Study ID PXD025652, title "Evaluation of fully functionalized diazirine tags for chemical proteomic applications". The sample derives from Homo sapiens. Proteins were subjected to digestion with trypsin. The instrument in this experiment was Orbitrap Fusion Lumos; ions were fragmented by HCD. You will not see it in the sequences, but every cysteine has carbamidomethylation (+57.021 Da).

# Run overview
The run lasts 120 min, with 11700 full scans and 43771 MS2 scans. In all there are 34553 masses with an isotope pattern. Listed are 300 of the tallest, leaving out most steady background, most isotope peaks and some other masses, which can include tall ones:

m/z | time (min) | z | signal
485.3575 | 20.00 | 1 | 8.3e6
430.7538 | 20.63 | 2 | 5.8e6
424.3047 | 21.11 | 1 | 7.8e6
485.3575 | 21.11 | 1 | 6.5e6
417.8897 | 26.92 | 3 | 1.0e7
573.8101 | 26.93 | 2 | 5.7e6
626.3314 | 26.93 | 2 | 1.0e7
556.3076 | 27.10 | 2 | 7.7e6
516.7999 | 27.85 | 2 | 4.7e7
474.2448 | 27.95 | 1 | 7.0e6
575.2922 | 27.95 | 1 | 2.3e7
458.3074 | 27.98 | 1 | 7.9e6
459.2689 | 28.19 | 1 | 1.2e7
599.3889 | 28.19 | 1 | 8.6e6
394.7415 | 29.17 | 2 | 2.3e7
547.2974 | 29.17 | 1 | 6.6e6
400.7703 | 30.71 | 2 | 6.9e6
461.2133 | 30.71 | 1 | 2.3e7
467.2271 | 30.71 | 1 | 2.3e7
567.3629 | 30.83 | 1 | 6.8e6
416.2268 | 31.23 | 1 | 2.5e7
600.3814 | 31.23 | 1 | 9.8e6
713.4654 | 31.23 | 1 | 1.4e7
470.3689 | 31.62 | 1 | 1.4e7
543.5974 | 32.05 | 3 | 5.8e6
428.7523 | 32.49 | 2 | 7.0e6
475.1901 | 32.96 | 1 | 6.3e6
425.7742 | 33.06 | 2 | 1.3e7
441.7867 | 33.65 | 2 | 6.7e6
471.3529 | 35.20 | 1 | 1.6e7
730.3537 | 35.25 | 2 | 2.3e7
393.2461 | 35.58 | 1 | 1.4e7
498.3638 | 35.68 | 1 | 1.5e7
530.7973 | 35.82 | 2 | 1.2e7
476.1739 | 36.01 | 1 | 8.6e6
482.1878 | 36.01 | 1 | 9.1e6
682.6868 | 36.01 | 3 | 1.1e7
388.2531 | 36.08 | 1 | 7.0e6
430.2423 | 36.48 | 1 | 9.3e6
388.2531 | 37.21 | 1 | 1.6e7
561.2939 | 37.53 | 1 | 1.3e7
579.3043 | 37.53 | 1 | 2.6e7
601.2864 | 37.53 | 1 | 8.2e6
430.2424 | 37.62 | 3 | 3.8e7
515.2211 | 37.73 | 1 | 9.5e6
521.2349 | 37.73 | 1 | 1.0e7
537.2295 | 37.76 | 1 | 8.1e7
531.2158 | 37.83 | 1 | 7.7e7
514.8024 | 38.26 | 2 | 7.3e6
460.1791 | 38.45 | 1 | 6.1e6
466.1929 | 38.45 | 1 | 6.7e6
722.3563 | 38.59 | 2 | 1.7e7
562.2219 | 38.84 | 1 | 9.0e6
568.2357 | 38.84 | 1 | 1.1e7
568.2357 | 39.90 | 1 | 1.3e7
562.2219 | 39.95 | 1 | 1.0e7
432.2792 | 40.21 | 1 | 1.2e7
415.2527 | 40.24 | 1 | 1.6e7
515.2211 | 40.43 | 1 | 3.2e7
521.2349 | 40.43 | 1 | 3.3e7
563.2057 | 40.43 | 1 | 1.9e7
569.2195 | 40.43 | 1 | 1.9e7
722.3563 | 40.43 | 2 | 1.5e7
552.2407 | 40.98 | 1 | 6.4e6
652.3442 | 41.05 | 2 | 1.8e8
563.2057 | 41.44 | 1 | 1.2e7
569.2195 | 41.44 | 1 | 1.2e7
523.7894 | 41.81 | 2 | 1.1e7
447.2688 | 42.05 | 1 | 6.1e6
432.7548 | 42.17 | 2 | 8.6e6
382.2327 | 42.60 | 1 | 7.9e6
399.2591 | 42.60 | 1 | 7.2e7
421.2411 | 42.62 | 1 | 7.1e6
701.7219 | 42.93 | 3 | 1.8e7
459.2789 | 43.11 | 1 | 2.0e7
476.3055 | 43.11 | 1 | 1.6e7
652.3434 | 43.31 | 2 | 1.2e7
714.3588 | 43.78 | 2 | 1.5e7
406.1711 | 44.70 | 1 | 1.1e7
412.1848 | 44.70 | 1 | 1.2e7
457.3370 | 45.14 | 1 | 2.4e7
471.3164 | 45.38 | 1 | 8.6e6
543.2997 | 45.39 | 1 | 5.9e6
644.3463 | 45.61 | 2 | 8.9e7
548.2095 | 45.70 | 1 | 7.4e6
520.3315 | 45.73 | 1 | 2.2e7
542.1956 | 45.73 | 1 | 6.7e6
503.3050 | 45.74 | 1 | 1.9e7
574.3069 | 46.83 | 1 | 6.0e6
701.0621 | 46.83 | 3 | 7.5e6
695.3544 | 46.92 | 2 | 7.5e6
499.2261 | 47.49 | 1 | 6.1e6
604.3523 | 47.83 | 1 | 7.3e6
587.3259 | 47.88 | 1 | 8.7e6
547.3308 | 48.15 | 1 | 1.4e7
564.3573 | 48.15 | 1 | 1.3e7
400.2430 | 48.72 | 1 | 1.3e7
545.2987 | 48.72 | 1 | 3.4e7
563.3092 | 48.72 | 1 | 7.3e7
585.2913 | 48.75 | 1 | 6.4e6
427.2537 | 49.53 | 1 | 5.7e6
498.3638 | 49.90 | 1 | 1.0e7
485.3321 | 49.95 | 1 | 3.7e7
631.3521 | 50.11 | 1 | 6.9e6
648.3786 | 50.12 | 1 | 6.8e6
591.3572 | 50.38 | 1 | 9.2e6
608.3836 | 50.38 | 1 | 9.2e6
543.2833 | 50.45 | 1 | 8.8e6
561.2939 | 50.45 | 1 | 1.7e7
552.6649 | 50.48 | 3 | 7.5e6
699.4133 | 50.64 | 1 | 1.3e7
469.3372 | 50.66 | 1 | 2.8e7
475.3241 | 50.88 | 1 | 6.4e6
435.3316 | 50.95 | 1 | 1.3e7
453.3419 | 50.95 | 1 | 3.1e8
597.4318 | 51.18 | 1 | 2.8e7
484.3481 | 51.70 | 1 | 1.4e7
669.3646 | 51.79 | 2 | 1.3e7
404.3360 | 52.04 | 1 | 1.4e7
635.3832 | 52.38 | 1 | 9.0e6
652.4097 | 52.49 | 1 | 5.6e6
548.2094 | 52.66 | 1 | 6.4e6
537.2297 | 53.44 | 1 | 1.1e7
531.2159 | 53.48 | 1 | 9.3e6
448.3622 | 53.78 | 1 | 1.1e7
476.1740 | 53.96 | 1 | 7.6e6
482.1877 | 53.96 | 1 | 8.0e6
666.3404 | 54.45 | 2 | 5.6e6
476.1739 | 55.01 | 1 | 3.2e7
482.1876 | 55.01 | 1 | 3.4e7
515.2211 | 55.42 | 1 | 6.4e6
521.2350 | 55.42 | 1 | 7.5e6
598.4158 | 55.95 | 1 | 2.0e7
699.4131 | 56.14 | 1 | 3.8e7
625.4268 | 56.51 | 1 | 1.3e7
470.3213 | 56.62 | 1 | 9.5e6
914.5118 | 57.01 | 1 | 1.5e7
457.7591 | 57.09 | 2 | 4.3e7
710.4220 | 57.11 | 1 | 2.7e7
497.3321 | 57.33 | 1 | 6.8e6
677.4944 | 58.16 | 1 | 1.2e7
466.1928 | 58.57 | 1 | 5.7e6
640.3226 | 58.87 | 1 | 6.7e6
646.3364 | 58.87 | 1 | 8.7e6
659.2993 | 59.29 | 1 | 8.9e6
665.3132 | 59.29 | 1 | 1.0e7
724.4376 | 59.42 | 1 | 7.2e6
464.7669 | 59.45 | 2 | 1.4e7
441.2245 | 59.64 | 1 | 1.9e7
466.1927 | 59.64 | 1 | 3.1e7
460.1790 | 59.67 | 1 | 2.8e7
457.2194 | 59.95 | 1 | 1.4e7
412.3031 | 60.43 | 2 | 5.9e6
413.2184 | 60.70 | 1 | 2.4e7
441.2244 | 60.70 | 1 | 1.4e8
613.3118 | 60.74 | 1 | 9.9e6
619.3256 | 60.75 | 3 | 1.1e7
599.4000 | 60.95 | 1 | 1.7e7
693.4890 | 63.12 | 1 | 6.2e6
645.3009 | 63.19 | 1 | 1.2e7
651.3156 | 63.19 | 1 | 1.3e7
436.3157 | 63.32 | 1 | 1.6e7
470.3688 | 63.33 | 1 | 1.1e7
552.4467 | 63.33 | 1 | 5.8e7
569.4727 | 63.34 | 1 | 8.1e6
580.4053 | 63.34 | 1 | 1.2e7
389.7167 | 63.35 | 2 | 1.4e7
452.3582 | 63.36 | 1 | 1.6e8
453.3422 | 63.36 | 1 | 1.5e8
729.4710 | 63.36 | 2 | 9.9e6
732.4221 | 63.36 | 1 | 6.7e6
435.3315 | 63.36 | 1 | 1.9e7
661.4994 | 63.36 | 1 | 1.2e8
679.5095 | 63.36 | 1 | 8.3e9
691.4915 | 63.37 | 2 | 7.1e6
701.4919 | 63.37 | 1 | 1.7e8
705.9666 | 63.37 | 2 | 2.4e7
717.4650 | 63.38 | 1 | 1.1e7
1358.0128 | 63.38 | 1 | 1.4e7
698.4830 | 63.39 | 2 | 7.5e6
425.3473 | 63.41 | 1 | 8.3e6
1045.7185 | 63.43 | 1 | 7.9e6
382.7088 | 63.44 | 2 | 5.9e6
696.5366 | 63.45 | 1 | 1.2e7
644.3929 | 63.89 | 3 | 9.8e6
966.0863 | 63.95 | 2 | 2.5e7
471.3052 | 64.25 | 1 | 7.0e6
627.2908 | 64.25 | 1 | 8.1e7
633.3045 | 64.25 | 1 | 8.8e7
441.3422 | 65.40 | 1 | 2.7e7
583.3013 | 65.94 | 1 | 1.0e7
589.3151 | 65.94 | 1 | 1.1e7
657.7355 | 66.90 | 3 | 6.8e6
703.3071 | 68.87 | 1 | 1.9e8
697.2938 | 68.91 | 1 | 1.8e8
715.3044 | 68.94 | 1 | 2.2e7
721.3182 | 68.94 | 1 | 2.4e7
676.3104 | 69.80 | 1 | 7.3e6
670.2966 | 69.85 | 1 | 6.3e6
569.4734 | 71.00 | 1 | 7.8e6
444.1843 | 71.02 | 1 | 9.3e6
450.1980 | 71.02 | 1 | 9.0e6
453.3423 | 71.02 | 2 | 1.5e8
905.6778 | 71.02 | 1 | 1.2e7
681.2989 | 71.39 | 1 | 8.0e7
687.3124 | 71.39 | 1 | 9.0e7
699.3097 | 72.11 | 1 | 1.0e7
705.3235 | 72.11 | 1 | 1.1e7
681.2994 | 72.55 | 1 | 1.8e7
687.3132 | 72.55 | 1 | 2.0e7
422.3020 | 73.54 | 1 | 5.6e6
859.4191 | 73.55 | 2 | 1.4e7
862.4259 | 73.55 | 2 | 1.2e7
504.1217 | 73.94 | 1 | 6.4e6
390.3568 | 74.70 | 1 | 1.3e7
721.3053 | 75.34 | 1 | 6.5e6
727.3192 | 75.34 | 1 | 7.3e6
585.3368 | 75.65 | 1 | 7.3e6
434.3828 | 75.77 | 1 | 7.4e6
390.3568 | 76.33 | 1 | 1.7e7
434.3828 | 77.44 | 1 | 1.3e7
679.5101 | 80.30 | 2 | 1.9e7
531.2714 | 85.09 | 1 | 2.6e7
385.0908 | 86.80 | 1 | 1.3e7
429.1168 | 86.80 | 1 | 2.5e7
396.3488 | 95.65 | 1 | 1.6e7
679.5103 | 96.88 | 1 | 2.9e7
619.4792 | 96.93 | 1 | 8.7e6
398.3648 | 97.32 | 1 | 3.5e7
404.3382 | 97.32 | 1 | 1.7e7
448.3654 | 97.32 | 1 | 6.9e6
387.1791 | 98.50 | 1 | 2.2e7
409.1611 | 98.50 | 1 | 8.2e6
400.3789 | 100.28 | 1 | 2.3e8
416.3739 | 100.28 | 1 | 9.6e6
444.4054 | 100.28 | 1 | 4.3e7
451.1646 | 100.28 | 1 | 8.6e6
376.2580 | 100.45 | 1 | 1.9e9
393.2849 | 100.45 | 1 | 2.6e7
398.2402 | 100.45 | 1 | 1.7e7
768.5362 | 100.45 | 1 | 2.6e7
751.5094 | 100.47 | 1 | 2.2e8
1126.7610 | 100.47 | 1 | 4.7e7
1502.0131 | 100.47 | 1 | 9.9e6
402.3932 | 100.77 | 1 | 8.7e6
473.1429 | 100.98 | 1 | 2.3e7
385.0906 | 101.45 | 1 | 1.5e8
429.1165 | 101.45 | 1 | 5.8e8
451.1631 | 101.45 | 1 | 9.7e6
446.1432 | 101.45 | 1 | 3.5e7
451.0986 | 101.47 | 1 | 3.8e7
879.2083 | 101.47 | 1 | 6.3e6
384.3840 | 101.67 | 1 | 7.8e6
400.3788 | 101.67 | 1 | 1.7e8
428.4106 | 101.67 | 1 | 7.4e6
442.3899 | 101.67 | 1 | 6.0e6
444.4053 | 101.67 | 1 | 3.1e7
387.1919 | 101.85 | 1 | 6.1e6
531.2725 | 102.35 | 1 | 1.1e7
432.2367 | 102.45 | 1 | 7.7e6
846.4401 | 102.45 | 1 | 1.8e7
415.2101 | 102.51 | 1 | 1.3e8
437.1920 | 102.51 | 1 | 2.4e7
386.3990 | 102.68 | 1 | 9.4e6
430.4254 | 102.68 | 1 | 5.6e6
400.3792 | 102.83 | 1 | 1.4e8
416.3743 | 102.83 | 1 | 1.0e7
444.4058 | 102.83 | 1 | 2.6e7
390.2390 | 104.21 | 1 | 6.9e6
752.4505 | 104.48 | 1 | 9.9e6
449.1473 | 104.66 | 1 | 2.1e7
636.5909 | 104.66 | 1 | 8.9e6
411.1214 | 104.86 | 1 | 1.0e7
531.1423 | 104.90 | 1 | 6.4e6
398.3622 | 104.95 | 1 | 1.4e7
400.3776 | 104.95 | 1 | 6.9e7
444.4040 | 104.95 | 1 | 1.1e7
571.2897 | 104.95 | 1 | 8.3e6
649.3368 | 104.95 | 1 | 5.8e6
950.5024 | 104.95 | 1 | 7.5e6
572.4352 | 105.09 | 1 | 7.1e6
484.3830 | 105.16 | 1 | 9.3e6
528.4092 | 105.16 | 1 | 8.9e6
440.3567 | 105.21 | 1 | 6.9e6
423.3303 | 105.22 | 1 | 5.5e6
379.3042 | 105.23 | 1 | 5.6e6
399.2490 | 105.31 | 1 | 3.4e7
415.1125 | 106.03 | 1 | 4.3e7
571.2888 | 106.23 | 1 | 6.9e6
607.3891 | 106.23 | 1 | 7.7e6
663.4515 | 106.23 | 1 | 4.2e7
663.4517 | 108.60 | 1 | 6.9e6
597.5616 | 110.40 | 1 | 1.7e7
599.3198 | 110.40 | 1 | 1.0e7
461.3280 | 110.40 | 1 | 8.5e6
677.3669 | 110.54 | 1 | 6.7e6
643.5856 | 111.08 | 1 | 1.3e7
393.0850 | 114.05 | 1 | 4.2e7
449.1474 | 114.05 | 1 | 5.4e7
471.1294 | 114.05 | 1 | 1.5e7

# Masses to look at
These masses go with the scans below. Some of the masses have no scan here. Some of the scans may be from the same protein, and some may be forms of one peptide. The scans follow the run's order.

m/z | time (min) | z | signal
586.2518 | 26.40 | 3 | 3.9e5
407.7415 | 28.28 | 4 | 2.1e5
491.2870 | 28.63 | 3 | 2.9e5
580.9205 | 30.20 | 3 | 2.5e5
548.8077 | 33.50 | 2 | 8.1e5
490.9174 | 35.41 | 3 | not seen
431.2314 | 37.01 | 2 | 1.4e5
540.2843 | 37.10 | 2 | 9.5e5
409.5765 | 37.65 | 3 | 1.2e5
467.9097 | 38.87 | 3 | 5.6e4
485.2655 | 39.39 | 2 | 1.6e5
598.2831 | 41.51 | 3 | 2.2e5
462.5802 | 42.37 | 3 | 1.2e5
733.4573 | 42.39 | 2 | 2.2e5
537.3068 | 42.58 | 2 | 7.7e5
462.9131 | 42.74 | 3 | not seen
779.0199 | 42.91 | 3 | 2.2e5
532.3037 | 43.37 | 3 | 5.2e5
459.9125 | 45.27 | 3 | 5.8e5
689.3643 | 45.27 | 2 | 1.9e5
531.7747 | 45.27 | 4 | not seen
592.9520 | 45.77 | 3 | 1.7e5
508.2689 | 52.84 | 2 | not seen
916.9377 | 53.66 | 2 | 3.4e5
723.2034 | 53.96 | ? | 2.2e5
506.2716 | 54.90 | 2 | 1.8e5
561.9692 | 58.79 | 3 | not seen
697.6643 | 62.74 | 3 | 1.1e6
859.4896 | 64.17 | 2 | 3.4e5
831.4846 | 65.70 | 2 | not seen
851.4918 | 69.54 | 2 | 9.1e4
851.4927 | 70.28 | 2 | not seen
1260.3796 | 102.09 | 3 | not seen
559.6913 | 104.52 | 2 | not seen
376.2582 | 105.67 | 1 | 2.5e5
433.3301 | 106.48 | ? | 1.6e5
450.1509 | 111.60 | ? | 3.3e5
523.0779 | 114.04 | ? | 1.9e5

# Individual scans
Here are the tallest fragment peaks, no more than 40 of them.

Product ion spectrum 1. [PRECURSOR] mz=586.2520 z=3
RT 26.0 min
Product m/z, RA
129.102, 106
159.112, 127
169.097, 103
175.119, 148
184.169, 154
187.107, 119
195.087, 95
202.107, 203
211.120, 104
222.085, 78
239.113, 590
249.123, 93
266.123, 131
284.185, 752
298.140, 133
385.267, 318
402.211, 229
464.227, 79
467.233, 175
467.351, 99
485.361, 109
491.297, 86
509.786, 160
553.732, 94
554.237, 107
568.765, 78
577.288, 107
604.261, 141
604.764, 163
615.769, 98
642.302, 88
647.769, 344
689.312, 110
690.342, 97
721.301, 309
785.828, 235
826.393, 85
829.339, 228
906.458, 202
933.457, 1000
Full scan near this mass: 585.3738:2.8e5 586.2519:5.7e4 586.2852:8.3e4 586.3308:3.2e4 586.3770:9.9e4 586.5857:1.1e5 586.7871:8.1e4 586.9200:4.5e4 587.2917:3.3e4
Candidate sequences:
1. VSEFSTSETM(ox)GHSADR | 99%
Annotation: y1 at 175.119 | y6 at 642.302 | y10++ at 553.732 | y11++ at 604.261 | y12++ at 647.769 | y13++ at 721.301 | y14++ at 785.828 | y15++ at 829.339 | b2 at 187.107 | y12-CH4SO++ at 615.769 | b2-H2O at 169.097 | b3-H2O at 298.140 | a2 at 159.112 | y10++ iso1 at 554.237 | y11++ iso1 at 604.764

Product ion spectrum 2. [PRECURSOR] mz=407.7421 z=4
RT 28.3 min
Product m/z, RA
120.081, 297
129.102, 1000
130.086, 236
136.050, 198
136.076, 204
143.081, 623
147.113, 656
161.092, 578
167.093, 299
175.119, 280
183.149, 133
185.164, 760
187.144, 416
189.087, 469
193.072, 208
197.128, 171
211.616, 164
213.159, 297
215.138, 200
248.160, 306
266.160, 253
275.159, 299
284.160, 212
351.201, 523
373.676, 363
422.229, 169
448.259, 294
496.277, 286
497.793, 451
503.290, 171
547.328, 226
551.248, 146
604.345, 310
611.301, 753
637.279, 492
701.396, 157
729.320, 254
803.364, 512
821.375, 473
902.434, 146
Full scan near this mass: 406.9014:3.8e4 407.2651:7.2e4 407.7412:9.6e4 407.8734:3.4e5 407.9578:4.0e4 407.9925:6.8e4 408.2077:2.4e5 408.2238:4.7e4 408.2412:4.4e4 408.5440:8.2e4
Candidate sequences:
1. RHQLVVSSPPRPVR | 90%
Annotation: y1 at 175.119 | y8++ at 448.259 | y9++ at 497.793 | y10++ at 547.328 | b3 at 422.229 | b3++ at 211.616

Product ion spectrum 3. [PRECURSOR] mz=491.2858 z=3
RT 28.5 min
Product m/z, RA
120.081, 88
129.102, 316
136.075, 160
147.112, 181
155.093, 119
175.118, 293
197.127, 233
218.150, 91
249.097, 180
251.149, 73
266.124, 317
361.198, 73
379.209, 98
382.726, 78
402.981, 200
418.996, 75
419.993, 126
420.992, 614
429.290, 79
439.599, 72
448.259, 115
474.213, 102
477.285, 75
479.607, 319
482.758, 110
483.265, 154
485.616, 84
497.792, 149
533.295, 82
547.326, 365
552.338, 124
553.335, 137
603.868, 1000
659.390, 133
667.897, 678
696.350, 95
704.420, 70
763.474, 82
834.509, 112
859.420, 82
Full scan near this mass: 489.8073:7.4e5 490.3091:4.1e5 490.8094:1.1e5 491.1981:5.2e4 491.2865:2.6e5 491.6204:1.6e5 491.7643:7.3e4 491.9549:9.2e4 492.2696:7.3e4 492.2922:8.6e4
Against scan 2, the neutral mass is about 156.10 Da lighter. Recurring here: that scan's y1, y8++, y9++ and y10++. Shifted by that mass: that scan's b3 to 266.124 (b2 here).
Candidate sequences:
1. HQLVVSSPPRPVR | 99%
Annotation: y1 at 175.118 | y8++ at 448.259 | y9++ at 497.792 | y10++ at 547.326 | y11++ at 603.868 | y12++ at 667.897 | b2 at 266.124 | b3 at 379.209 | y6-NH3 at 704.420 | y12-NH3++ at 659.390 | b2-NH3 at 249.097 | b3-H2O at 361.198 | prec-NH3+++ at 485.616 | internal PV at 197.127

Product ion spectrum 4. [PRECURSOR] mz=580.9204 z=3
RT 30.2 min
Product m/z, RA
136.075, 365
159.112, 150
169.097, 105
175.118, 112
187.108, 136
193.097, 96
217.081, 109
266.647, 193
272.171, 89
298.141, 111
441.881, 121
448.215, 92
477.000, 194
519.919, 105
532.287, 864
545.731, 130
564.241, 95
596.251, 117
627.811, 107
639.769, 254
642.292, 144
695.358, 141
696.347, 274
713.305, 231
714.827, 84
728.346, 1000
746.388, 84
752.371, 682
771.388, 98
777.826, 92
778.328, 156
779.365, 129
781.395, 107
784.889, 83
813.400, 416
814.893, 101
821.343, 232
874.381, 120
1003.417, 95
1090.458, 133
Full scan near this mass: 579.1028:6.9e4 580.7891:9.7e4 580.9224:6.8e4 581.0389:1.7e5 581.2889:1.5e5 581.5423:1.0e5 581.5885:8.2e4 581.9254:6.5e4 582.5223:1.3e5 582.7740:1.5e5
Against scan 1, this peptide measures about 15.99 Da lighter. Recurring here: that scan's b2, y1 and y6. Shifted by that mass, divided by the ion's charge: that scan's y10++ to 545.731, y11++ to 596.251, y12++ to 639.769, y13++ to 713.305, y14++ to 777.826.
Candidate sequences:
1. VSEFSTSETMGHSADR | 99%
Annotation: y1 at 175.118 | y4 at 448.215 | y6 at 642.292 | y8 at 874.381 | y9 at 1003.417 | y10 at 1090.458 | y10++ at 545.731 | y11++ at 596.251 | y12++ at 639.769 | y13++ at 713.305 | y14++ at 777.826 | y15++ at 821.343 | b2 at 187.108 | b2-H2O at 169.097 | b3-H2O at 298.141 | a2 at 159.112 | y14++ iso1 at 778.328

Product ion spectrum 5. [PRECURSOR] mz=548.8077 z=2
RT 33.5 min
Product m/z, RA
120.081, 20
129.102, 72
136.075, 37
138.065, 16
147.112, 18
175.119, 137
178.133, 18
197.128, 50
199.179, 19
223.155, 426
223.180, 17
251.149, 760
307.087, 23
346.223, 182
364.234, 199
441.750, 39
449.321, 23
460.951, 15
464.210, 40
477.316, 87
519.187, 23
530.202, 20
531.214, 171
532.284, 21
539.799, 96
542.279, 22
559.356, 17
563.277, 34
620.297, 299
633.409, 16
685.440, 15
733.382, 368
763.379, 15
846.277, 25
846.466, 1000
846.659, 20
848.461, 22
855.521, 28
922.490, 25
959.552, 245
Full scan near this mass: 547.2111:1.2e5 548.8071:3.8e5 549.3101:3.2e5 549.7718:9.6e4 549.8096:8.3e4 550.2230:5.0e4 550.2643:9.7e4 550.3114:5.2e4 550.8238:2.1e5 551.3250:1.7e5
Candidate sequences:
1. HLLIGVSSDR | 99%
Annotation: y1 at 175.119 | y4 at 464.210 | y5 at 563.277 | y6 at 620.297 | y7 at 733.382 | y8 at 846.466 | y9 at 959.552 | b2 at 251.149 | b3 at 364.234 | b4 at 477.316 | b6 at 633.409 | b9 at 922.490 | b3-H2O at 346.223 | a2 at 223.155 | a4 at 449.321 | prec-H2O++ at 539.799

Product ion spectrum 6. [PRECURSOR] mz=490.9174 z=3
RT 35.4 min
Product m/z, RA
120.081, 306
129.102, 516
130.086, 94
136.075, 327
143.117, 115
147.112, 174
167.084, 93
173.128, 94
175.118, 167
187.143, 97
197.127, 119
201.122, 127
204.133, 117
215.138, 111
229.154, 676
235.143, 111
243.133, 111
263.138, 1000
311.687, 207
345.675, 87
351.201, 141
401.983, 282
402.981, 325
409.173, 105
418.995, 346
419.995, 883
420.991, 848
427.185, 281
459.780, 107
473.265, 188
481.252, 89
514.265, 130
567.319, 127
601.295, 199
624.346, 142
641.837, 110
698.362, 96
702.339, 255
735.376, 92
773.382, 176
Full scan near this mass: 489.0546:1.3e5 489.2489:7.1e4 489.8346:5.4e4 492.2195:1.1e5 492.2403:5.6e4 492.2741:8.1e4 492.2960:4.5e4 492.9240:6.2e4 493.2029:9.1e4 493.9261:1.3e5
Candidate sequences:
1. KHLTSMATSYFGK | 99%
Annotation: y1 at 147.112 | y2 at 204.133 | y3 at 351.201 | y4 at 514.265 | y5 at 601.295 | y6 at 702.339 | y7 at 773.382 | b5 at 567.319 | b6 at 698.362 | y1-H2O at 129.102 | y1-NH3 at 130.086 | F immonium at 120.081 | Y immonium at 136.075

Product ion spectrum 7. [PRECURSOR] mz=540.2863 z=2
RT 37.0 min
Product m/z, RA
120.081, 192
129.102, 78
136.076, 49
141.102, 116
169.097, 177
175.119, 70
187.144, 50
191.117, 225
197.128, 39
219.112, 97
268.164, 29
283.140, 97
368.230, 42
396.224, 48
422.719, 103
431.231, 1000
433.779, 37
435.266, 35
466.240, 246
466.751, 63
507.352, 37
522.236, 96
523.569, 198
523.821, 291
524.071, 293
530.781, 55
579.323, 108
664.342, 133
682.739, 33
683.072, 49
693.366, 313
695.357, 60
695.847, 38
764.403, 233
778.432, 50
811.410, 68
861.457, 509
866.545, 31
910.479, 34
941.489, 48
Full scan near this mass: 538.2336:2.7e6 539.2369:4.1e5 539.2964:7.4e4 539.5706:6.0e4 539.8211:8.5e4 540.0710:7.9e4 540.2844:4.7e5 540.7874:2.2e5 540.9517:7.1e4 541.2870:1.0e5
Candidate sequences:
1. FAPANLGYAR | 99%
Annotation: y1 at 175.119 | y4 at 466.240 | y5 at 579.323 | y6 at 693.366 | y7 at 764.403 | y8 at 861.457 | y8++ at 431.231 | y9++ at 466.751 | b2 at 219.112 | y8-NH3++ at 422.719 | a2 at 191.117 | internal AP-CO at 141.102 | internal AP at 169.097 | internal PAN at 283.140 | internal PANL at 396.224 | F immonium at 120.081 | Y immonium at 136.076

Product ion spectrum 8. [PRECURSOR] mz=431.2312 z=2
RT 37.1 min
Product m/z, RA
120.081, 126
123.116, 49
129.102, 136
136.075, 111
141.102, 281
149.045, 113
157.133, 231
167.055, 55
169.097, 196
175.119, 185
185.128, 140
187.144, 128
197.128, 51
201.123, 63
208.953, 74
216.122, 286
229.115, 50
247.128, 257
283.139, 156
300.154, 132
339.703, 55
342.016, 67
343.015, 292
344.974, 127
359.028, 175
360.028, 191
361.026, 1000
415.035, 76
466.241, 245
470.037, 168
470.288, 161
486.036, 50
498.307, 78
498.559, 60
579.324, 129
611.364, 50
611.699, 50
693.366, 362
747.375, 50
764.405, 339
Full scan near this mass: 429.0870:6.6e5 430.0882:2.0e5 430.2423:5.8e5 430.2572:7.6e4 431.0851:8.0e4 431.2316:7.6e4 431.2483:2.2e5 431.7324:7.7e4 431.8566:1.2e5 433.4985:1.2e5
Compared with scan 7, the neutral mass is about 218.11 Da lighter. Recurring here: scan 7's y1, y4, y5, y6 and y7.
Candidate sequences:
1. PANLGYAR | 99%
Annotation: y1 at 175.119 | y4 at 466.241 | y5 at 579.324 | y6 at 693.366 | y7 at 764.405 | b2 at 169.097 | b3 at 283.139 | y7-NH3 at 747.375 | a2 at 141.102 | Y immonium at 136.075

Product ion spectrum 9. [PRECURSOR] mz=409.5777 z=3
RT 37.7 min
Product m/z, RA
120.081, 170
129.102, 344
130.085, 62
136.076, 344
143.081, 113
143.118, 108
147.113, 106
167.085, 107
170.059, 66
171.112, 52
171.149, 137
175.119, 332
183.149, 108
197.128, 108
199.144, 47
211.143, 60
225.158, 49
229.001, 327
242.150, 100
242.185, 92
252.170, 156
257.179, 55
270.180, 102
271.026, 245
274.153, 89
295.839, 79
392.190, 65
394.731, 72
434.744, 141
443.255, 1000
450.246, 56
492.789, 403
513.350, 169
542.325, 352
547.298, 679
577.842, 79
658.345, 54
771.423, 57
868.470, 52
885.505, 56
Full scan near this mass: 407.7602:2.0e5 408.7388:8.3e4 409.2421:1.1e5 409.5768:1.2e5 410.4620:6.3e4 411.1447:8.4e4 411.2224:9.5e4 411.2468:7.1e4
Candidate sequences:
1. AAVVPLGTWRR picked at isotope +1 | 99%
Annotation: y1 at 175.119 | y6++ at 394.731 | y7 at 885.505 | y7++ at 443.255 | y8++ at 492.789 | y9++ at 542.325 | y10++ at 577.842 | b2 at 143.081 | b3 at 242.150 | y5-NH3 at 658.345 | y6-NH3 at 771.423 | y7-NH3 at 868.470 | y7-NH3++ at 434.744 | internal AV-CO at 143.118 | internal AV at 171.112 | internal VV-CO at 171.149 | internal PL-CO at 183.149 | internal VP at 197.128 | internal VV at 199.144 | internal PL at 211.143 | internal AVV at 270.180

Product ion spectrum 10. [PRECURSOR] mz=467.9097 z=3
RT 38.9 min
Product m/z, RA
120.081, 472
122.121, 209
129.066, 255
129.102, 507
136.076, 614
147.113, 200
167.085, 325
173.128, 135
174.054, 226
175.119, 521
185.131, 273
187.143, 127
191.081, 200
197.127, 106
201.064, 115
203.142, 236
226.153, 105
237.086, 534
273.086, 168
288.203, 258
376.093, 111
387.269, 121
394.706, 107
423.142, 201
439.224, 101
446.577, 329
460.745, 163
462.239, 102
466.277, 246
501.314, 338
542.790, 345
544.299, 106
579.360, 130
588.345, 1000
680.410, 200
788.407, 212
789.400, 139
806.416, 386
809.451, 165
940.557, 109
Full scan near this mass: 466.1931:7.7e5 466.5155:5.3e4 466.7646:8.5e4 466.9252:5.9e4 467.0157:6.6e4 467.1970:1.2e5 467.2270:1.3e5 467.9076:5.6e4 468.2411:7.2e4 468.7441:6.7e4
Candidate sequences:
1. M(ox)GIFQETLYKR | 99%
Annotation: y1 at 175.119 | y3 at 466.277 | y4 at 579.360 | y5 at 680.410 | y6 at 809.451 | y8++ at 542.790 | y7-NH3++ at 460.745 | prec-CH4SO+++ at 446.577 | prec-NH3+++ at 462.239 | F immonium at 120.081 | Y immonium at 136.076

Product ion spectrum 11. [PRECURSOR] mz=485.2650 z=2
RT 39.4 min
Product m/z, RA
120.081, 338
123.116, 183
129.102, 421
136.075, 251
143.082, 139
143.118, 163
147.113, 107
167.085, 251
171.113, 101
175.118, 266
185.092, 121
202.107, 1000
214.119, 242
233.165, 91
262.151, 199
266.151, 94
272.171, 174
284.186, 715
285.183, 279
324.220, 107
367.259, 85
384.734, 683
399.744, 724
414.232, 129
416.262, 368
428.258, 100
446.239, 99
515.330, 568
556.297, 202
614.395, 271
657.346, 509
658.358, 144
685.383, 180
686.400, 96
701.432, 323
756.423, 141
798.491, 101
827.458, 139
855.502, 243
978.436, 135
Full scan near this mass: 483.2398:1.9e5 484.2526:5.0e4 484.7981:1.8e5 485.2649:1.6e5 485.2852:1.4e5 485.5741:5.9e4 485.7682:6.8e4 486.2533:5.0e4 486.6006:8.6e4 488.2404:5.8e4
Candidate sequences:
1. AAAVTFHPR | 99%
Annotation: y1 at 175.118 | y2 at 272.171 | y4 at 556.297 | y5 at 657.346 | y6 at 756.423 | y7 at 827.458 | b2 at 143.082 | b3 at 214.119 | b5 at 414.232 | F immonium at 120.081

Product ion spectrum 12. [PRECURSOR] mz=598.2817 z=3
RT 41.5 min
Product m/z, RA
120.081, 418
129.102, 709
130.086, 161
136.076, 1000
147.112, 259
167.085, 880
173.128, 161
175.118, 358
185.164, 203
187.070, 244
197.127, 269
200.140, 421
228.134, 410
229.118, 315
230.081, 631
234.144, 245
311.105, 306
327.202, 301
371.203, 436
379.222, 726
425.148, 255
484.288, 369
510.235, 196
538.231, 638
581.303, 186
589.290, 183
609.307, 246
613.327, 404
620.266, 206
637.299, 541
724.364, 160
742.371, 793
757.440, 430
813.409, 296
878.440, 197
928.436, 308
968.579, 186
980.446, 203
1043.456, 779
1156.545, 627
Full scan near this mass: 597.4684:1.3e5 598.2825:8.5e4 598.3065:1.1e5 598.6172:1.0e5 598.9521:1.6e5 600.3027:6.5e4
Candidate sequences:
1. YM(ox)NLVLDDAEEIHSK | 99%
Annotation: y1 at 147.112 | y2 at 234.144 | y3 at 371.203 | y4 at 484.288 | y5 at 613.327 | y6 at 742.371 | y7 at 813.409 | y8 at 928.436 | y9 at 1043.456 | y10 at 1156.545 | b2 at 311.105 | b3 at 425.148 | b4 at 538.231 | b5 at 637.299 | b8 at 980.446 | y1-H2O at 129.102 | y1-NH3 at 130.086 | y6-H2O at 724.364 | a4 at 510.235 | a5 at 609.307 | internal DA at 187.070 | internal NL-CO at 200.140 | internal NL at 228.134 | internal LD at 229.118 | internal NLV at 327.202 | Y immonium at 136.076

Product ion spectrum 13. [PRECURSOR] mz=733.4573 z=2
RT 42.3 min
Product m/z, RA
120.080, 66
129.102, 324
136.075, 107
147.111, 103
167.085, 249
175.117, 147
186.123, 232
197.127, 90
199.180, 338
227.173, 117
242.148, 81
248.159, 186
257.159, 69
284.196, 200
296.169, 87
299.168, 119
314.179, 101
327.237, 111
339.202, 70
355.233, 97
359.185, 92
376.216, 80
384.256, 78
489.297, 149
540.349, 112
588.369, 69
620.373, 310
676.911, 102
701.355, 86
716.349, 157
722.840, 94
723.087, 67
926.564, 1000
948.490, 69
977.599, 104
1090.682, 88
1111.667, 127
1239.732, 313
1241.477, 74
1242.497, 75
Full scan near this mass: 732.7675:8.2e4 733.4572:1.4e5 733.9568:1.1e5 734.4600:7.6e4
Candidate sequences:
1. IIGAGKPAAVVLQTK | 99%
Annotation: y1 at 147.111 | y2 at 248.159 | y3 at 376.216 | y4 at 489.297 | y5 at 588.369 | y9 at 926.564 | y11 at 1111.667 | y13 at 1239.732 | y13++ at 620.373 | y14++ at 676.911 | b2 at 227.173 | b3 at 284.196 | b4 at 355.233 | b6 at 540.349 | b11 at 977.599 | b12 at 1090.682 | y1-H2O at 129.102 | y3-NH3 at 359.185 | a2 at 199.180 | a4 at 327.237 | internal GK at 186.123 | internal LQ at 242.148 | internal AGK at 257.159 | internal IGAG at 299.168 | internal GAGK at 314.179 | internal PAAV at 339.202

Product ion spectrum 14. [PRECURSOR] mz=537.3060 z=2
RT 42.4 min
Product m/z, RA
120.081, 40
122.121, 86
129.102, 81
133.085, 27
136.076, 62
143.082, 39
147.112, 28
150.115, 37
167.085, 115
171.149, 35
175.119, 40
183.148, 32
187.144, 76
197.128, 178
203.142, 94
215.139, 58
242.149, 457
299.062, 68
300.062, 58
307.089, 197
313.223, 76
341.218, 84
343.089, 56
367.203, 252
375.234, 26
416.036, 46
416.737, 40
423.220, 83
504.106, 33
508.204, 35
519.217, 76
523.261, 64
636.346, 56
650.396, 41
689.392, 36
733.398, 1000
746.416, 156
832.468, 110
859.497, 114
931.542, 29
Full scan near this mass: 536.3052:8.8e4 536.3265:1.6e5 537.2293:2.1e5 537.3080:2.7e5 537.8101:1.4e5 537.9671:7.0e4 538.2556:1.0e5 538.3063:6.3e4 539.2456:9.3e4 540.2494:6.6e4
Candidate sequences:
1. AAVVPLGTW(kyn)R | 85%
Annotation: y1 at 175.119 | y4 at 523.261 | y5 at 636.346 | y6 at 733.398 | y6++ at 367.203 | y7 at 832.468 | y7++ at 416.737 | y8 at 931.542 | b2 at 143.082 | b3 at 242.149 | b4 at 341.218 | a4 at 313.223 | internal VP at 197.128

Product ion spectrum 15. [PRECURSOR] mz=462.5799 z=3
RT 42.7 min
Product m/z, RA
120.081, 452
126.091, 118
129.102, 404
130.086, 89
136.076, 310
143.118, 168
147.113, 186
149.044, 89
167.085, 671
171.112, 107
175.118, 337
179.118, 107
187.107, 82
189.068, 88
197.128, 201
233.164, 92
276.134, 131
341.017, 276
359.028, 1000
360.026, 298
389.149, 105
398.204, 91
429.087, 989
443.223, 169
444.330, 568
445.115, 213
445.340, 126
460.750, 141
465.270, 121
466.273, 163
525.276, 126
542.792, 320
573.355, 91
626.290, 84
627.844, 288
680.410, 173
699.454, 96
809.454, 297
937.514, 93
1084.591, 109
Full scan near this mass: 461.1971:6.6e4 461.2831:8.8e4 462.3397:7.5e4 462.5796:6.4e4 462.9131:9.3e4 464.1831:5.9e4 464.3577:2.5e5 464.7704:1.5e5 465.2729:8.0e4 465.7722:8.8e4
Relative to scan 10, the neutral mass is about 15.99 Da lighter. Recurring here: scan 10's y1, y3, y5, y6 and y8++.
Candidate sequences:
1. MGIFQETLYKR | 99%
Annotation: y1 at 175.118 | y3 at 466.273 | y5 at 680.410 | y6 at 809.454 | y7 at 937.514 | y8 at 1084.591 | y8++ at 542.792 | y10++ at 627.844 | b2 at 189.068 | y7-NH3++ at 460.750 | F immonium at 120.081 | Y immonium at 136.076

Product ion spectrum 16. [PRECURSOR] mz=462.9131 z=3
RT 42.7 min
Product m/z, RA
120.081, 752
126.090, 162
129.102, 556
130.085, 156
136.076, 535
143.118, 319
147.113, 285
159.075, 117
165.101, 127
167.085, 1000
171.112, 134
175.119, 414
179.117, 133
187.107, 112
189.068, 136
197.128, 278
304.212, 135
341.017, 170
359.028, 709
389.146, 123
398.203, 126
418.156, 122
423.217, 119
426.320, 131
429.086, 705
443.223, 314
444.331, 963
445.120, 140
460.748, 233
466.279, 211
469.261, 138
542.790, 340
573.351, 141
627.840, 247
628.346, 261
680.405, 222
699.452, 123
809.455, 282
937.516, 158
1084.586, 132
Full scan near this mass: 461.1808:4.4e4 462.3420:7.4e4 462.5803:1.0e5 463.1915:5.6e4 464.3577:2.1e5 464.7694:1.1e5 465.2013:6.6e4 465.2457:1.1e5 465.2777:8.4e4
Candidate sequences:
1. MGIFQETLYKR picked at isotope +1 | 99%
Annotation: y1 at 175.119 | y3 at 466.279 | y5 at 680.405 | y6 at 809.455 | y7 at 937.516 | y7++ at 469.261 | y8 at 1084.586 | y8++ at 542.790 | y10++ at 627.840 | b2 at 189.068 | y7-NH3++ at 460.748 | F immonium at 120.081 | Y immonium at 136.076 | y10++ iso1 at 628.346

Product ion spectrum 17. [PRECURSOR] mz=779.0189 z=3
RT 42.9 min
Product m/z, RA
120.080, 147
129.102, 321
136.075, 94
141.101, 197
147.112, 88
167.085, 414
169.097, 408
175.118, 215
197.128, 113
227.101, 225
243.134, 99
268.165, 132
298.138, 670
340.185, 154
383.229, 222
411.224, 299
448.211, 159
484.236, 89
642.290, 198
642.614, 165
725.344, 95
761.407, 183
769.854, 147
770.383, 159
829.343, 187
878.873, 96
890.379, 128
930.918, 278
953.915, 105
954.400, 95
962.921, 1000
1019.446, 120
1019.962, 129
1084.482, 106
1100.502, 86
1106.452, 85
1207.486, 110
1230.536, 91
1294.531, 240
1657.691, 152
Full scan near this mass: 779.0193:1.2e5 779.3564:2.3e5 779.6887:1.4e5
Relative to scan 1, this peptide measures about 578.30 Da heavier. The peaks in common include scan 1's y1, y6 and y15++.
Candidate sequences:
1. APELPAVSEFSTSETM(ox)GHSADR | 99%
Annotation: y1 at 175.118 | y4 at 448.211 | y6 at 642.290 | y8 at 890.379 | y10 at 1106.452 | y11 at 1207.486 | y12 at 1294.531 | y15 at 1657.691 | y15++ at 829.343 | y16++ at 878.873 | y18++ at 962.921 | y19++ at 1019.446 | b2 at 169.097 | b3 at 298.138 | b4 at 411.224 | y12-CH4SO at 1230.536 | y18-CH4SO++ at 930.918 | y18-H2O++ at 953.915 | y18-NH3++ at 954.400 | a2 at 141.101 | a4 at 383.229 | internal PE at 227.101 | internal EL at 243.134 | internal PAV at 268.165 | internal PEL at 340.185 | internal PAVSE at 484.236 | F immonium at 120.080

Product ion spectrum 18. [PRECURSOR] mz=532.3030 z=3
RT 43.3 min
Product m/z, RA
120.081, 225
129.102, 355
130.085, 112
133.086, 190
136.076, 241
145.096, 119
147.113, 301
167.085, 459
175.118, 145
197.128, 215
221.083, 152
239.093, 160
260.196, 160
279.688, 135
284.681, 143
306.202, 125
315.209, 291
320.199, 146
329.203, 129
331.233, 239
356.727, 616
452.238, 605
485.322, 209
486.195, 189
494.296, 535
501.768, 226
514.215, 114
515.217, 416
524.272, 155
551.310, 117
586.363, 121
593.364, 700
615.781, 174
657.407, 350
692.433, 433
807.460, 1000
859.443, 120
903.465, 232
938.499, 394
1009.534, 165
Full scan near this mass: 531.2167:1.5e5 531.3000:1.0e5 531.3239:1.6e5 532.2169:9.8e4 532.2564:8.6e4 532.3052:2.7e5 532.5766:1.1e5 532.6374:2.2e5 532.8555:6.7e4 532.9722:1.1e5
Candidate sequences:
1. RKTVTAMDVVYALK | 99%
Annotation: y1 at 147.113 | y2 at 260.196 | y3 at 331.233 | y4 at 494.296 | y5 at 593.364 | y6 at 692.433 | y7 at 807.460 | y8 at 938.499 | y9 at 1009.534 | b4 at 485.322 | b5 at 586.363 | b6 at 657.407 | b6++ at 329.203 | b8 at 903.465 | b8++ at 452.238 | b9++ at 501.768 | b10++ at 551.310 | y1-H2O at 129.102 | y1-NH3 at 130.085 | b5-H2O++ at 284.681 | b6-H2O++ at 320.199 | Y immonium at 136.076

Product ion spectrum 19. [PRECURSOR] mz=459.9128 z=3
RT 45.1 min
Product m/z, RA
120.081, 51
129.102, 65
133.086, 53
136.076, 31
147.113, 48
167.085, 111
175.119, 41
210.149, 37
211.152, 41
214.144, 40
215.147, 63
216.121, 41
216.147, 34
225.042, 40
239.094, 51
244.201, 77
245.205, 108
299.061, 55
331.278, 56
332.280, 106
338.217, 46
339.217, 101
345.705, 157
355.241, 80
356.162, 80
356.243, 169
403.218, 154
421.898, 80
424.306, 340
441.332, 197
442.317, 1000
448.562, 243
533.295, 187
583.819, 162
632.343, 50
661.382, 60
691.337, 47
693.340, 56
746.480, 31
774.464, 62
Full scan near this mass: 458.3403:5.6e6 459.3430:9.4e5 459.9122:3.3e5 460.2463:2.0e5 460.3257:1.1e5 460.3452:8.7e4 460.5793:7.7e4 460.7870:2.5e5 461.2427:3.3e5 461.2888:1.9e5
Candidate sequences:
1. NPTFLDYVRPR | 99%
Annotation: y1 at 175.119 | y5++ at 345.705 | y6++ at 403.218 | y8++ at 533.295 | y9++ at 583.819 | y10++ at 632.343 | y10+++ at 421.898 | F immonium at 120.081 | Y immonium at 136.076

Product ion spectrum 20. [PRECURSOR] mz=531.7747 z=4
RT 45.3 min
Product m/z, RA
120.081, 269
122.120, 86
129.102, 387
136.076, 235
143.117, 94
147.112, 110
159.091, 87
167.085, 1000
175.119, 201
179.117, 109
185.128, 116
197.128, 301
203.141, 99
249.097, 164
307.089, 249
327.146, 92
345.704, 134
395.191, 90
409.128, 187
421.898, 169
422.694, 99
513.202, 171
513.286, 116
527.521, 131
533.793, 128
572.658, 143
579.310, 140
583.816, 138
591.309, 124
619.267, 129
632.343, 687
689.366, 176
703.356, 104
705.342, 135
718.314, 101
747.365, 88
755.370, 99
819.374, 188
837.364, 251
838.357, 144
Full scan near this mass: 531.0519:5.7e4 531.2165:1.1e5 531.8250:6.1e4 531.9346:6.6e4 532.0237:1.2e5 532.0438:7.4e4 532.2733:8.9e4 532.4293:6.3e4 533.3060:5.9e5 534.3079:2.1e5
Relative to scan 19, this peptide measures about 746.35 Da heavier. The peaks in common include that scan's y1, y5++, y9++, y10++ and y10+++.
Candidate sequences:
1. (pyro)-QHCPLKNPTFLDYVRPR | 99%
Annotation: y1 at 175.119 | y5++ at 345.704 | y9++ at 583.816 | y10++ at 632.343 | y10+++ at 421.898 | y11++ at 689.366 | y14+++ at 572.658 | b2 at 249.097 | b3 at 409.128 | b5 at 619.267 | b6 at 747.365 | b7-NH3++ at 422.694 | prec-NH3++++ at 527.521 | F immonium at 120.081 | Y immonium at 136.076

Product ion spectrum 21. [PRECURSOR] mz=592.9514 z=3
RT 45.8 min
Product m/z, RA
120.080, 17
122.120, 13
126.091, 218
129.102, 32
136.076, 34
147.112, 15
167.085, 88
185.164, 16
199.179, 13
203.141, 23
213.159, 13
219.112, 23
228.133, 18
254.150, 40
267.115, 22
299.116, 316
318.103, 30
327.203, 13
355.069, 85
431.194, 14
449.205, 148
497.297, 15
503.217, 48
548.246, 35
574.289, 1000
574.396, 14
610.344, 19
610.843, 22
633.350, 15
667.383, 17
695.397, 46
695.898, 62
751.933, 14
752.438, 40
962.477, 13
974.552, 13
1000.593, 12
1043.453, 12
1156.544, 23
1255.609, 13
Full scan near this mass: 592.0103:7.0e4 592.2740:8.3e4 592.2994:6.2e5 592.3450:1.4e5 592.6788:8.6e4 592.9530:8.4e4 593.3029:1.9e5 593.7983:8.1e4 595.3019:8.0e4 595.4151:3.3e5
Against scan 12, this peptide measures about 15.99 Da lighter. Recurring here: scan 12's y1, y9 and y10.
Candidate sequences:
1. YMNLVLDDAEEIHSK | 75%
Annotation: y1 at 147.112 | y9 at 1043.453 | y10 at 1156.544 | y11 at 1255.609 | y1-H2O at 129.102 | a2 at 267.115 | Y immonium at 136.076

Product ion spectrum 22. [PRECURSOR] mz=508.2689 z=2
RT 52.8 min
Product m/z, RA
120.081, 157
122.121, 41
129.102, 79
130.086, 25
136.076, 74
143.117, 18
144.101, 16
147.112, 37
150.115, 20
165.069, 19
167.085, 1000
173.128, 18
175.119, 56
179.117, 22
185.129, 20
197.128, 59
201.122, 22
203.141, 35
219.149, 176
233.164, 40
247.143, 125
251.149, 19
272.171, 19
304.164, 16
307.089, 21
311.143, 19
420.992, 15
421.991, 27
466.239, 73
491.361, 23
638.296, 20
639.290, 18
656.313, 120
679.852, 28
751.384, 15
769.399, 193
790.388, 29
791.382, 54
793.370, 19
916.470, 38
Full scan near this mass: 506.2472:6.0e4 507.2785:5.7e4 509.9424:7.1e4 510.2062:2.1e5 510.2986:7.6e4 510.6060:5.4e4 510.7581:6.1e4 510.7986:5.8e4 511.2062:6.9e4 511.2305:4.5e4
Candidate sequences:
1. VFLW(kyn)GSFR | 90%
Annotation: y1 at 175.119 | y4 at 466.239 | y5 at 656.313 | y6 at 769.399 | y7 at 916.470 | b2 at 247.143 | y5-H2O at 638.296 | y5-NH3 at 639.290 | y6-H2O at 751.384 | a2 at 219.149 | F immonium at 120.081

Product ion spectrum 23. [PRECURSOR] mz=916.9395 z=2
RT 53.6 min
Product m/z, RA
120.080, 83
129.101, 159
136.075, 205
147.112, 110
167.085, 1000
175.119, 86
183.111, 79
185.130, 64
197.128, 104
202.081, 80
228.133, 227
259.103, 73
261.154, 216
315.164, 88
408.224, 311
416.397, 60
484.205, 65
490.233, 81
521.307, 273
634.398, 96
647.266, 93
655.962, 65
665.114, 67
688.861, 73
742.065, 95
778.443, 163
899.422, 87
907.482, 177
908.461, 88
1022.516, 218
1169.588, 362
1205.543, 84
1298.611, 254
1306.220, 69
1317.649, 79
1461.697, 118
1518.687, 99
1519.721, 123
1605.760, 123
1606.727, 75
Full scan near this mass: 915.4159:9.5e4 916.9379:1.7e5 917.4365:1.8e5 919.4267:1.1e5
Candidate sequences:
1. LNSGYEFDEGSIIFNK | 99%
Annotation: y1 at 147.112 | y2 at 261.154 | y3 at 408.224 | y4 at 521.307 | y5 at 634.398 | y7 at 778.443 | y8 at 907.482 | y9 at 1022.516 | y10 at 1169.588 | y11 at 1298.611 | y12 at 1461.697 | y13 at 1518.687 | y14 at 1605.760 | b2 at 228.133 | b3 at 315.164 | y1-H2O at 129.101 | b6-NH3 at 647.266 | internal NS at 202.081 | internal NSG at 259.103 | F immonium at 120.080 | Y immonium at 136.075

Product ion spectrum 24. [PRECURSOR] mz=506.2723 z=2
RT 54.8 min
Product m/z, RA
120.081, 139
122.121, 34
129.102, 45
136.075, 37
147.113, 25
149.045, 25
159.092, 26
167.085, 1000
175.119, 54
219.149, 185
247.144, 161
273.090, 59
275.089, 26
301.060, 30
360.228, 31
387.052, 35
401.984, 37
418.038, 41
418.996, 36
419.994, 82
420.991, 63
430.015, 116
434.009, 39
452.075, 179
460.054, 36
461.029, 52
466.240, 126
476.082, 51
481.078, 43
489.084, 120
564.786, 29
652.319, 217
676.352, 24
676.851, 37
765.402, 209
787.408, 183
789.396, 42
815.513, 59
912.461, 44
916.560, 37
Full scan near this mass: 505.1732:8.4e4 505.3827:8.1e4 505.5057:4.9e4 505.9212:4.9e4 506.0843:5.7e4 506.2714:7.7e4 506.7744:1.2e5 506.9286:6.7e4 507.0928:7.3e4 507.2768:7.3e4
Against scan 22, the neutral mass is about 3.99 Da lighter. The peaks in common include that scan's b2, y1 and y4. Moved by the same mass: scan 22's y5 to 652.319, y6 to 765.402.
Candidate sequences:
1. VFLWGSFR | 99%
Annotation: y1 at 175.119 | y4 at 466.240 | y5 at 652.319 | y6 at 765.402 | b2 at 247.144 | b3 at 360.228 | a2 at 219.149 | F immonium at 120.081 | W immonium at 159.092

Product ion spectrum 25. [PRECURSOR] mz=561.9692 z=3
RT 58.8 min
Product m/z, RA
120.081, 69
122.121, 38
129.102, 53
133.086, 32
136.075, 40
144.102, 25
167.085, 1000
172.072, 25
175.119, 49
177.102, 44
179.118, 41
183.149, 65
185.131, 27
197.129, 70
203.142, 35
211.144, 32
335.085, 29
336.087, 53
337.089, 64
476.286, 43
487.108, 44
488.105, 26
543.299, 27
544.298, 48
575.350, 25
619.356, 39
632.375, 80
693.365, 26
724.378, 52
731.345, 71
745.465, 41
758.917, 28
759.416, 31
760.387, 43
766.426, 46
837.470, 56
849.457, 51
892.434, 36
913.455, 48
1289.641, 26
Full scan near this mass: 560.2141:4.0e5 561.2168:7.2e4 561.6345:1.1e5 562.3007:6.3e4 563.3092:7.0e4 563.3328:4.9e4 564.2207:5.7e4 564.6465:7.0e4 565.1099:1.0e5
Candidate sequences:
1. GFTPVAFAM(ox)LGVTTVR picked at isotope +1 | 85%
Annotation: y1 at 175.119 | y4 at 476.286 | y5 at 575.350 | y6 at 632.375 | y7 at 745.465 | y3-H2O++ at 179.118 | a2 at 177.102 | F immonium at 120.081

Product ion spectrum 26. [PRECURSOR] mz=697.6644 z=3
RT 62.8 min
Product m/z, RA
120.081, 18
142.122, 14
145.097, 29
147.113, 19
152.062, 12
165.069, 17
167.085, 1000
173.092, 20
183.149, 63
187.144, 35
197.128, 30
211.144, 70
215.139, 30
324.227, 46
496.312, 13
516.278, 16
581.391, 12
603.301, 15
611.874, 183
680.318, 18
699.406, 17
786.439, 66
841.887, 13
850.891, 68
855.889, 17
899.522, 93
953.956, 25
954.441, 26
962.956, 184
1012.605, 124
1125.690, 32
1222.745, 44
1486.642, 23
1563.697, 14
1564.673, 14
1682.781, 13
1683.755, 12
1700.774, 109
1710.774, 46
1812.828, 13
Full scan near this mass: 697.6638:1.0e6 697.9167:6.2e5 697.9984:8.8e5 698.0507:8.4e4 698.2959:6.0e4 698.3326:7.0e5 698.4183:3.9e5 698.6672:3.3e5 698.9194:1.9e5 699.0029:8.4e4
Candidate sequences: not identified

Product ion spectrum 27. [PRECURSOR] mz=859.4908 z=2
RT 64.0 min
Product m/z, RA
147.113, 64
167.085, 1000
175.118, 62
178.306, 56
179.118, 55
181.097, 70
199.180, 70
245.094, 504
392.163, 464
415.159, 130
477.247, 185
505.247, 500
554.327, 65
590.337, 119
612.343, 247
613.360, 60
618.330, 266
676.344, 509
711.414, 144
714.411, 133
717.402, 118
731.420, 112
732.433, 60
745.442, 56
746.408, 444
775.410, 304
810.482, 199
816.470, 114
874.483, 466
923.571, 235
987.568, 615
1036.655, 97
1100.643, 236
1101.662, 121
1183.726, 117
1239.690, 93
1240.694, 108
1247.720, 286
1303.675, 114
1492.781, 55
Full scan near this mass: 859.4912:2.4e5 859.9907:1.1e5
Candidate sequences:
1. LLPM(ox)FIIVVPGM(ox)ISR | 98%
Annotation: y1 at 175.118 | y6 at 676.344 | y7 at 775.410 | y8 at 874.483 | y9 at 987.568 | y10 at 1100.643 | y11 at 1247.720 | y13++ at 746.408 | b5 at 618.330 | b6 at 731.420 | y4-NH3 at 505.247 | y6-CH4SO at 612.343 | y7-CH4SO at 711.414 | y8-CH4SO at 810.482 | y9-CH4SO at 923.571 | y10-CH4SO at 1036.655 | y11-CH4SO at 1183.726 | y13-CH4SO++ at 714.411 | a2 at 199.180 | a5 at 590.337 | internal PM(ox) at 245.094 | internal PM(ox)F at 392.163 | internal PM(ox)FIIV at 717.402

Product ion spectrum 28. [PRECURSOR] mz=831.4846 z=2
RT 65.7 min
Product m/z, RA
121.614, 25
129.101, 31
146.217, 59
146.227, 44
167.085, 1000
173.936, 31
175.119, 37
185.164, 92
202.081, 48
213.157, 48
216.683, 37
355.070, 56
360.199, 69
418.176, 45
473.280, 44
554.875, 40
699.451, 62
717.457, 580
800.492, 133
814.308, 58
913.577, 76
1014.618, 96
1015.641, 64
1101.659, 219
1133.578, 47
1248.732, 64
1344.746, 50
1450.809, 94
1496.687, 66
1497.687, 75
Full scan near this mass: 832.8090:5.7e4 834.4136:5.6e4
Candidate sequences:
1. VLSNFSTLTLLLGQR | 99%
Annotation: y1 at 175.119 | y3 at 360.199 | y4 at 473.280 | y6 at 699.451 | y7 at 800.492 | y8 at 913.577 | y9 at 1014.618 | y10 at 1101.659 | y11 at 1248.732 | b2 at 213.157 | y12-H2O at 1344.746 | a2 at 185.164

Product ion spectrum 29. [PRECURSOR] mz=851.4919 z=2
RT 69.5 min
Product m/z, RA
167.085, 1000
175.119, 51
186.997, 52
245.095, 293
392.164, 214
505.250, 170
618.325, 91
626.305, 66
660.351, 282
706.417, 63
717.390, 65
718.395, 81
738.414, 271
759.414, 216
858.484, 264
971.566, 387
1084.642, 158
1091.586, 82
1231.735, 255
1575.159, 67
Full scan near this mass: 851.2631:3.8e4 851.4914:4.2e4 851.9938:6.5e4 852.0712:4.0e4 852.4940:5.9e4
Compared with scan 27, this peptide measures about 16.00 Da lighter. Shared peaks include that scan's b5 and y1. Moved by the same mass: that scan's y6 to 660.351, y7 to 759.414, y8 to 858.484, y9 to 971.566, y10 to 1084.642.
Candidate sequences:
1. LLPM(ox)FIIVVPGMISR | 99%
Annotation: y1 at 175.119 | y6 at 660.351 | y7 at 759.414 | y8 at 858.484 | y9 at 971.566 | y10 at 1084.642 | y11 at 1231.735 | y13++ at 738.414 | b5 at 618.325 | internal PM(ox) at 245.095 | internal PM(ox)F at 392.164

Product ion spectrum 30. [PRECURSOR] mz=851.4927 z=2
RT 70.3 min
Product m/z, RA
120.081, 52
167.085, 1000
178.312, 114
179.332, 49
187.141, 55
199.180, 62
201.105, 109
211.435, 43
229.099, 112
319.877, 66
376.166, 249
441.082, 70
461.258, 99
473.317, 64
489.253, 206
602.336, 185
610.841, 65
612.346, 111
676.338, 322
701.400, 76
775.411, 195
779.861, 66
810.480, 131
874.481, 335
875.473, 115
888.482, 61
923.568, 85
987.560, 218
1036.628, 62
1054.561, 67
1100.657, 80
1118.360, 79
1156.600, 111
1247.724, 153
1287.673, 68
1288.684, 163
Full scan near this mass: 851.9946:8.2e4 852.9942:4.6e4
Against scan 27, this peptide measures about 16.00 Da lighter. The peaks in common include scan 27's y6, y7, y8, y9, y10 and y11. Shifted by that mass: that scan's b5 to 602.336.
Candidate sequences:
1. LLPMFIIVVPGM(ox)ISR | 90%
Annotation: y6 at 676.338 | y7 at 775.411 | y8 at 874.481 | y9 at 987.560 | y10 at 1100.657 | y11 at 1247.724 | b5 at 602.336 | y6-CH4SO at 612.346 | y9-CH4SO at 923.568 | b7-H2O at 810.480 | a2 at 199.180 | internal PMF at 376.166 | internal LPMF at 489.253 | internal PMFIIV at 701.400 | F immonium at 120.081

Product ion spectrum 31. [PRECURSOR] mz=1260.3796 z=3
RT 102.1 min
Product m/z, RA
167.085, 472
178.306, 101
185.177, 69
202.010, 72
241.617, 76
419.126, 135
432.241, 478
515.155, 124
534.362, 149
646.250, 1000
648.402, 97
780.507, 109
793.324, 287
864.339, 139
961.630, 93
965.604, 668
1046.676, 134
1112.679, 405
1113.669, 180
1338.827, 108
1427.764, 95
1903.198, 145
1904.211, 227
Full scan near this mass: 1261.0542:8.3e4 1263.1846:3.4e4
Candidate sequences:
1. (fo)-M(ox)NENLFASFIAPTILGLPAAVLIILFPPLLIPTSK | 40%
Annotation: y4 at 432.241 | y9 at 965.604 | y10 at 1112.679 | y12 at 1338.827 | y18 at 1903.198 | b3 at 419.126 | b5 at 646.250 | b6 at 793.324 | b7 at 864.339 | b4-H2O at 515.155 | internal PPLLI at 534.362 | y18 iso1 at 1904.211

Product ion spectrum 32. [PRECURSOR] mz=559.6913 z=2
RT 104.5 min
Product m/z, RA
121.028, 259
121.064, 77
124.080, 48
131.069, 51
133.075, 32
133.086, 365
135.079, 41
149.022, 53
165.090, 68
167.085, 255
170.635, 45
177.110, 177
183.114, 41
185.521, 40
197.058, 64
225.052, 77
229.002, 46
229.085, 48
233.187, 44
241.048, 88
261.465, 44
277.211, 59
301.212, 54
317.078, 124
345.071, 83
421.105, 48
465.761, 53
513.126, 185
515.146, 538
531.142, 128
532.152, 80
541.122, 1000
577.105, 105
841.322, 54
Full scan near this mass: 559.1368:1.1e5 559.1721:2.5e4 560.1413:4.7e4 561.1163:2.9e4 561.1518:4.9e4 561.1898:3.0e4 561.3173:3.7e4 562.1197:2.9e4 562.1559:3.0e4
Candidate sequences: no reliable match

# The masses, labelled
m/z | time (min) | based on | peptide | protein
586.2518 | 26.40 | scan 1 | VSEFSTSETM(ox)GHSADR | HADHB
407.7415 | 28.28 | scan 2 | RHQLVVSSPPRPVR | POMT1
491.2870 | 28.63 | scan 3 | HQLVVSSPPRPVR | POMT1
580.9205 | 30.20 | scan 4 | VSEFSTSETMGHSADR | HADHB
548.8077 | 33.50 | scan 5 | HLLIGVSSDR | ATP5F1C
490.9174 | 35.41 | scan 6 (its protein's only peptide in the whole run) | KHLTSMATSYFGK | TVP23B (or a close relative) (rests on one peptide)
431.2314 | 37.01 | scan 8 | PANLGYAR | TM7SF3
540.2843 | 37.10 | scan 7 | FAPANLGYAR | TM7SF3
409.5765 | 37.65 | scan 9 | AAVVPLGTWRR picked at isotope +1 | EBP
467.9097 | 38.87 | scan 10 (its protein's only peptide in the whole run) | M(ox)GIFQETLYKR | SLC35B4 (rests on one peptide)
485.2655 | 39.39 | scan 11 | AAAVTFHPR | PFAS
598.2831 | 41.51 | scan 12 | YM(ox)NLVLDDAEEIHSK | SNRPE
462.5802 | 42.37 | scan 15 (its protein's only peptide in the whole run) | MGIFQETLYKR | SLC35B4 (rests on one peptide)
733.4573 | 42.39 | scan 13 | IIGAGKPAAVVLQTK | GANAB
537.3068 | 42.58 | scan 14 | AAVVPLGTW(kyn)R | EBP
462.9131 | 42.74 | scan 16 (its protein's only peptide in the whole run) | MGIFQETLYKR picked at isotope +1 | SLC35B4 (rests on one peptide)
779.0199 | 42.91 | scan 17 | APELPAVSEFSTSETM(ox)GHSADR | HADHB
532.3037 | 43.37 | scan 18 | RKTVTAMDVVYALK | H4C1
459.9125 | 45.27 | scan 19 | NPTFLDYVRPR | SOAT1
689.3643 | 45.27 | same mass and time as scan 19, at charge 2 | NPTFLDYVRPR | SOAT1
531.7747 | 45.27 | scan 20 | (pyro)-QHCPLKNPTFLDYVRPR | SOAT1
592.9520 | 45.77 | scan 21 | YMNLVLDDAEEIHSK (uncertain) | SNRPE, if the peptide is right
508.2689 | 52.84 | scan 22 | VFLW(kyn)GSFR | RCC1
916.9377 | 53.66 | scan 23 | LNSGYEFDEGSIIFNK | ATP5F1C
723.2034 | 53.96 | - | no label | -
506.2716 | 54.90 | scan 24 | VFLWGSFR | RCC1
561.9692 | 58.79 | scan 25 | GFTPVAFAM(ox)LGVTTVR picked at isotope +1 | RHBDD2
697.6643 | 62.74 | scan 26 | no label | -
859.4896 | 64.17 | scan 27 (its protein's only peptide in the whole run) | LLPM(ox)FIIVVPGM(ox)ISR | SLC5A3 (rests on one peptide)
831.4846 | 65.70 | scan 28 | VLSNFSTLTLLLGQR | EPHX1
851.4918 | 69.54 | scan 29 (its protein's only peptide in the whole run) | LLPM(ox)FIIVVPGMISR | SLC5A3 (rests on one peptide)
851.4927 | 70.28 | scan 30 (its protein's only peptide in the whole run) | LLPMFIIVVPGM(ox)ISR | SLC5A3 (rests on one peptide)
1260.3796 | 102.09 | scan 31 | (fo)-M(ox)NENLFASFIAPTILGLPAAVLIILFPPLLIPTSK (only a guess) | MT-ATP6, if the peptide is right
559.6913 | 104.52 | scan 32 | no label | -
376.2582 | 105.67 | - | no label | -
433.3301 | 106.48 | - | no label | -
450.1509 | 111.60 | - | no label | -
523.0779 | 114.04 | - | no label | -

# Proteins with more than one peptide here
- Scans 1, 4 and 17: 2 peptides of Trifunctional enzyme subunit beta, mitochondrial (HADHB, P55084). These scans cover residues 208-229 of its 474 residues.
- Scans 2 and 3: 2 peptides of Protein O-mannosyl-transferase 1 (POMT1, Q9Y6A1). These scans cover residues 383-396 of its 747 residues.
- Scans 5 and 23: 2 peptides of ATP synthase F(1) complex subunit gamma, mitochondrial (ATP5F1C, P36542). These scans cover residues 91-100 and 174-189 of its 298 residues.
- Scans 7 and 8: 2 peptides of Transmembrane 7 superfamily member 3 (TM7SF3, Q9NS93). These scans cover residues 164-173 of its 570 residues.
- Scans 9 and 14: 2 peptides of 3-beta-hydroxysteroid-Delta(8),Delta(7)-isomerase (EBP, Q15125). These scans cover residues 53-63 of its 230 residues.
- Scans 19 and 20: 2 peptides of Sterol O-acyltransferase 1 (SOAT1, P35610). These scans cover residues 526-542 of its 550 residues.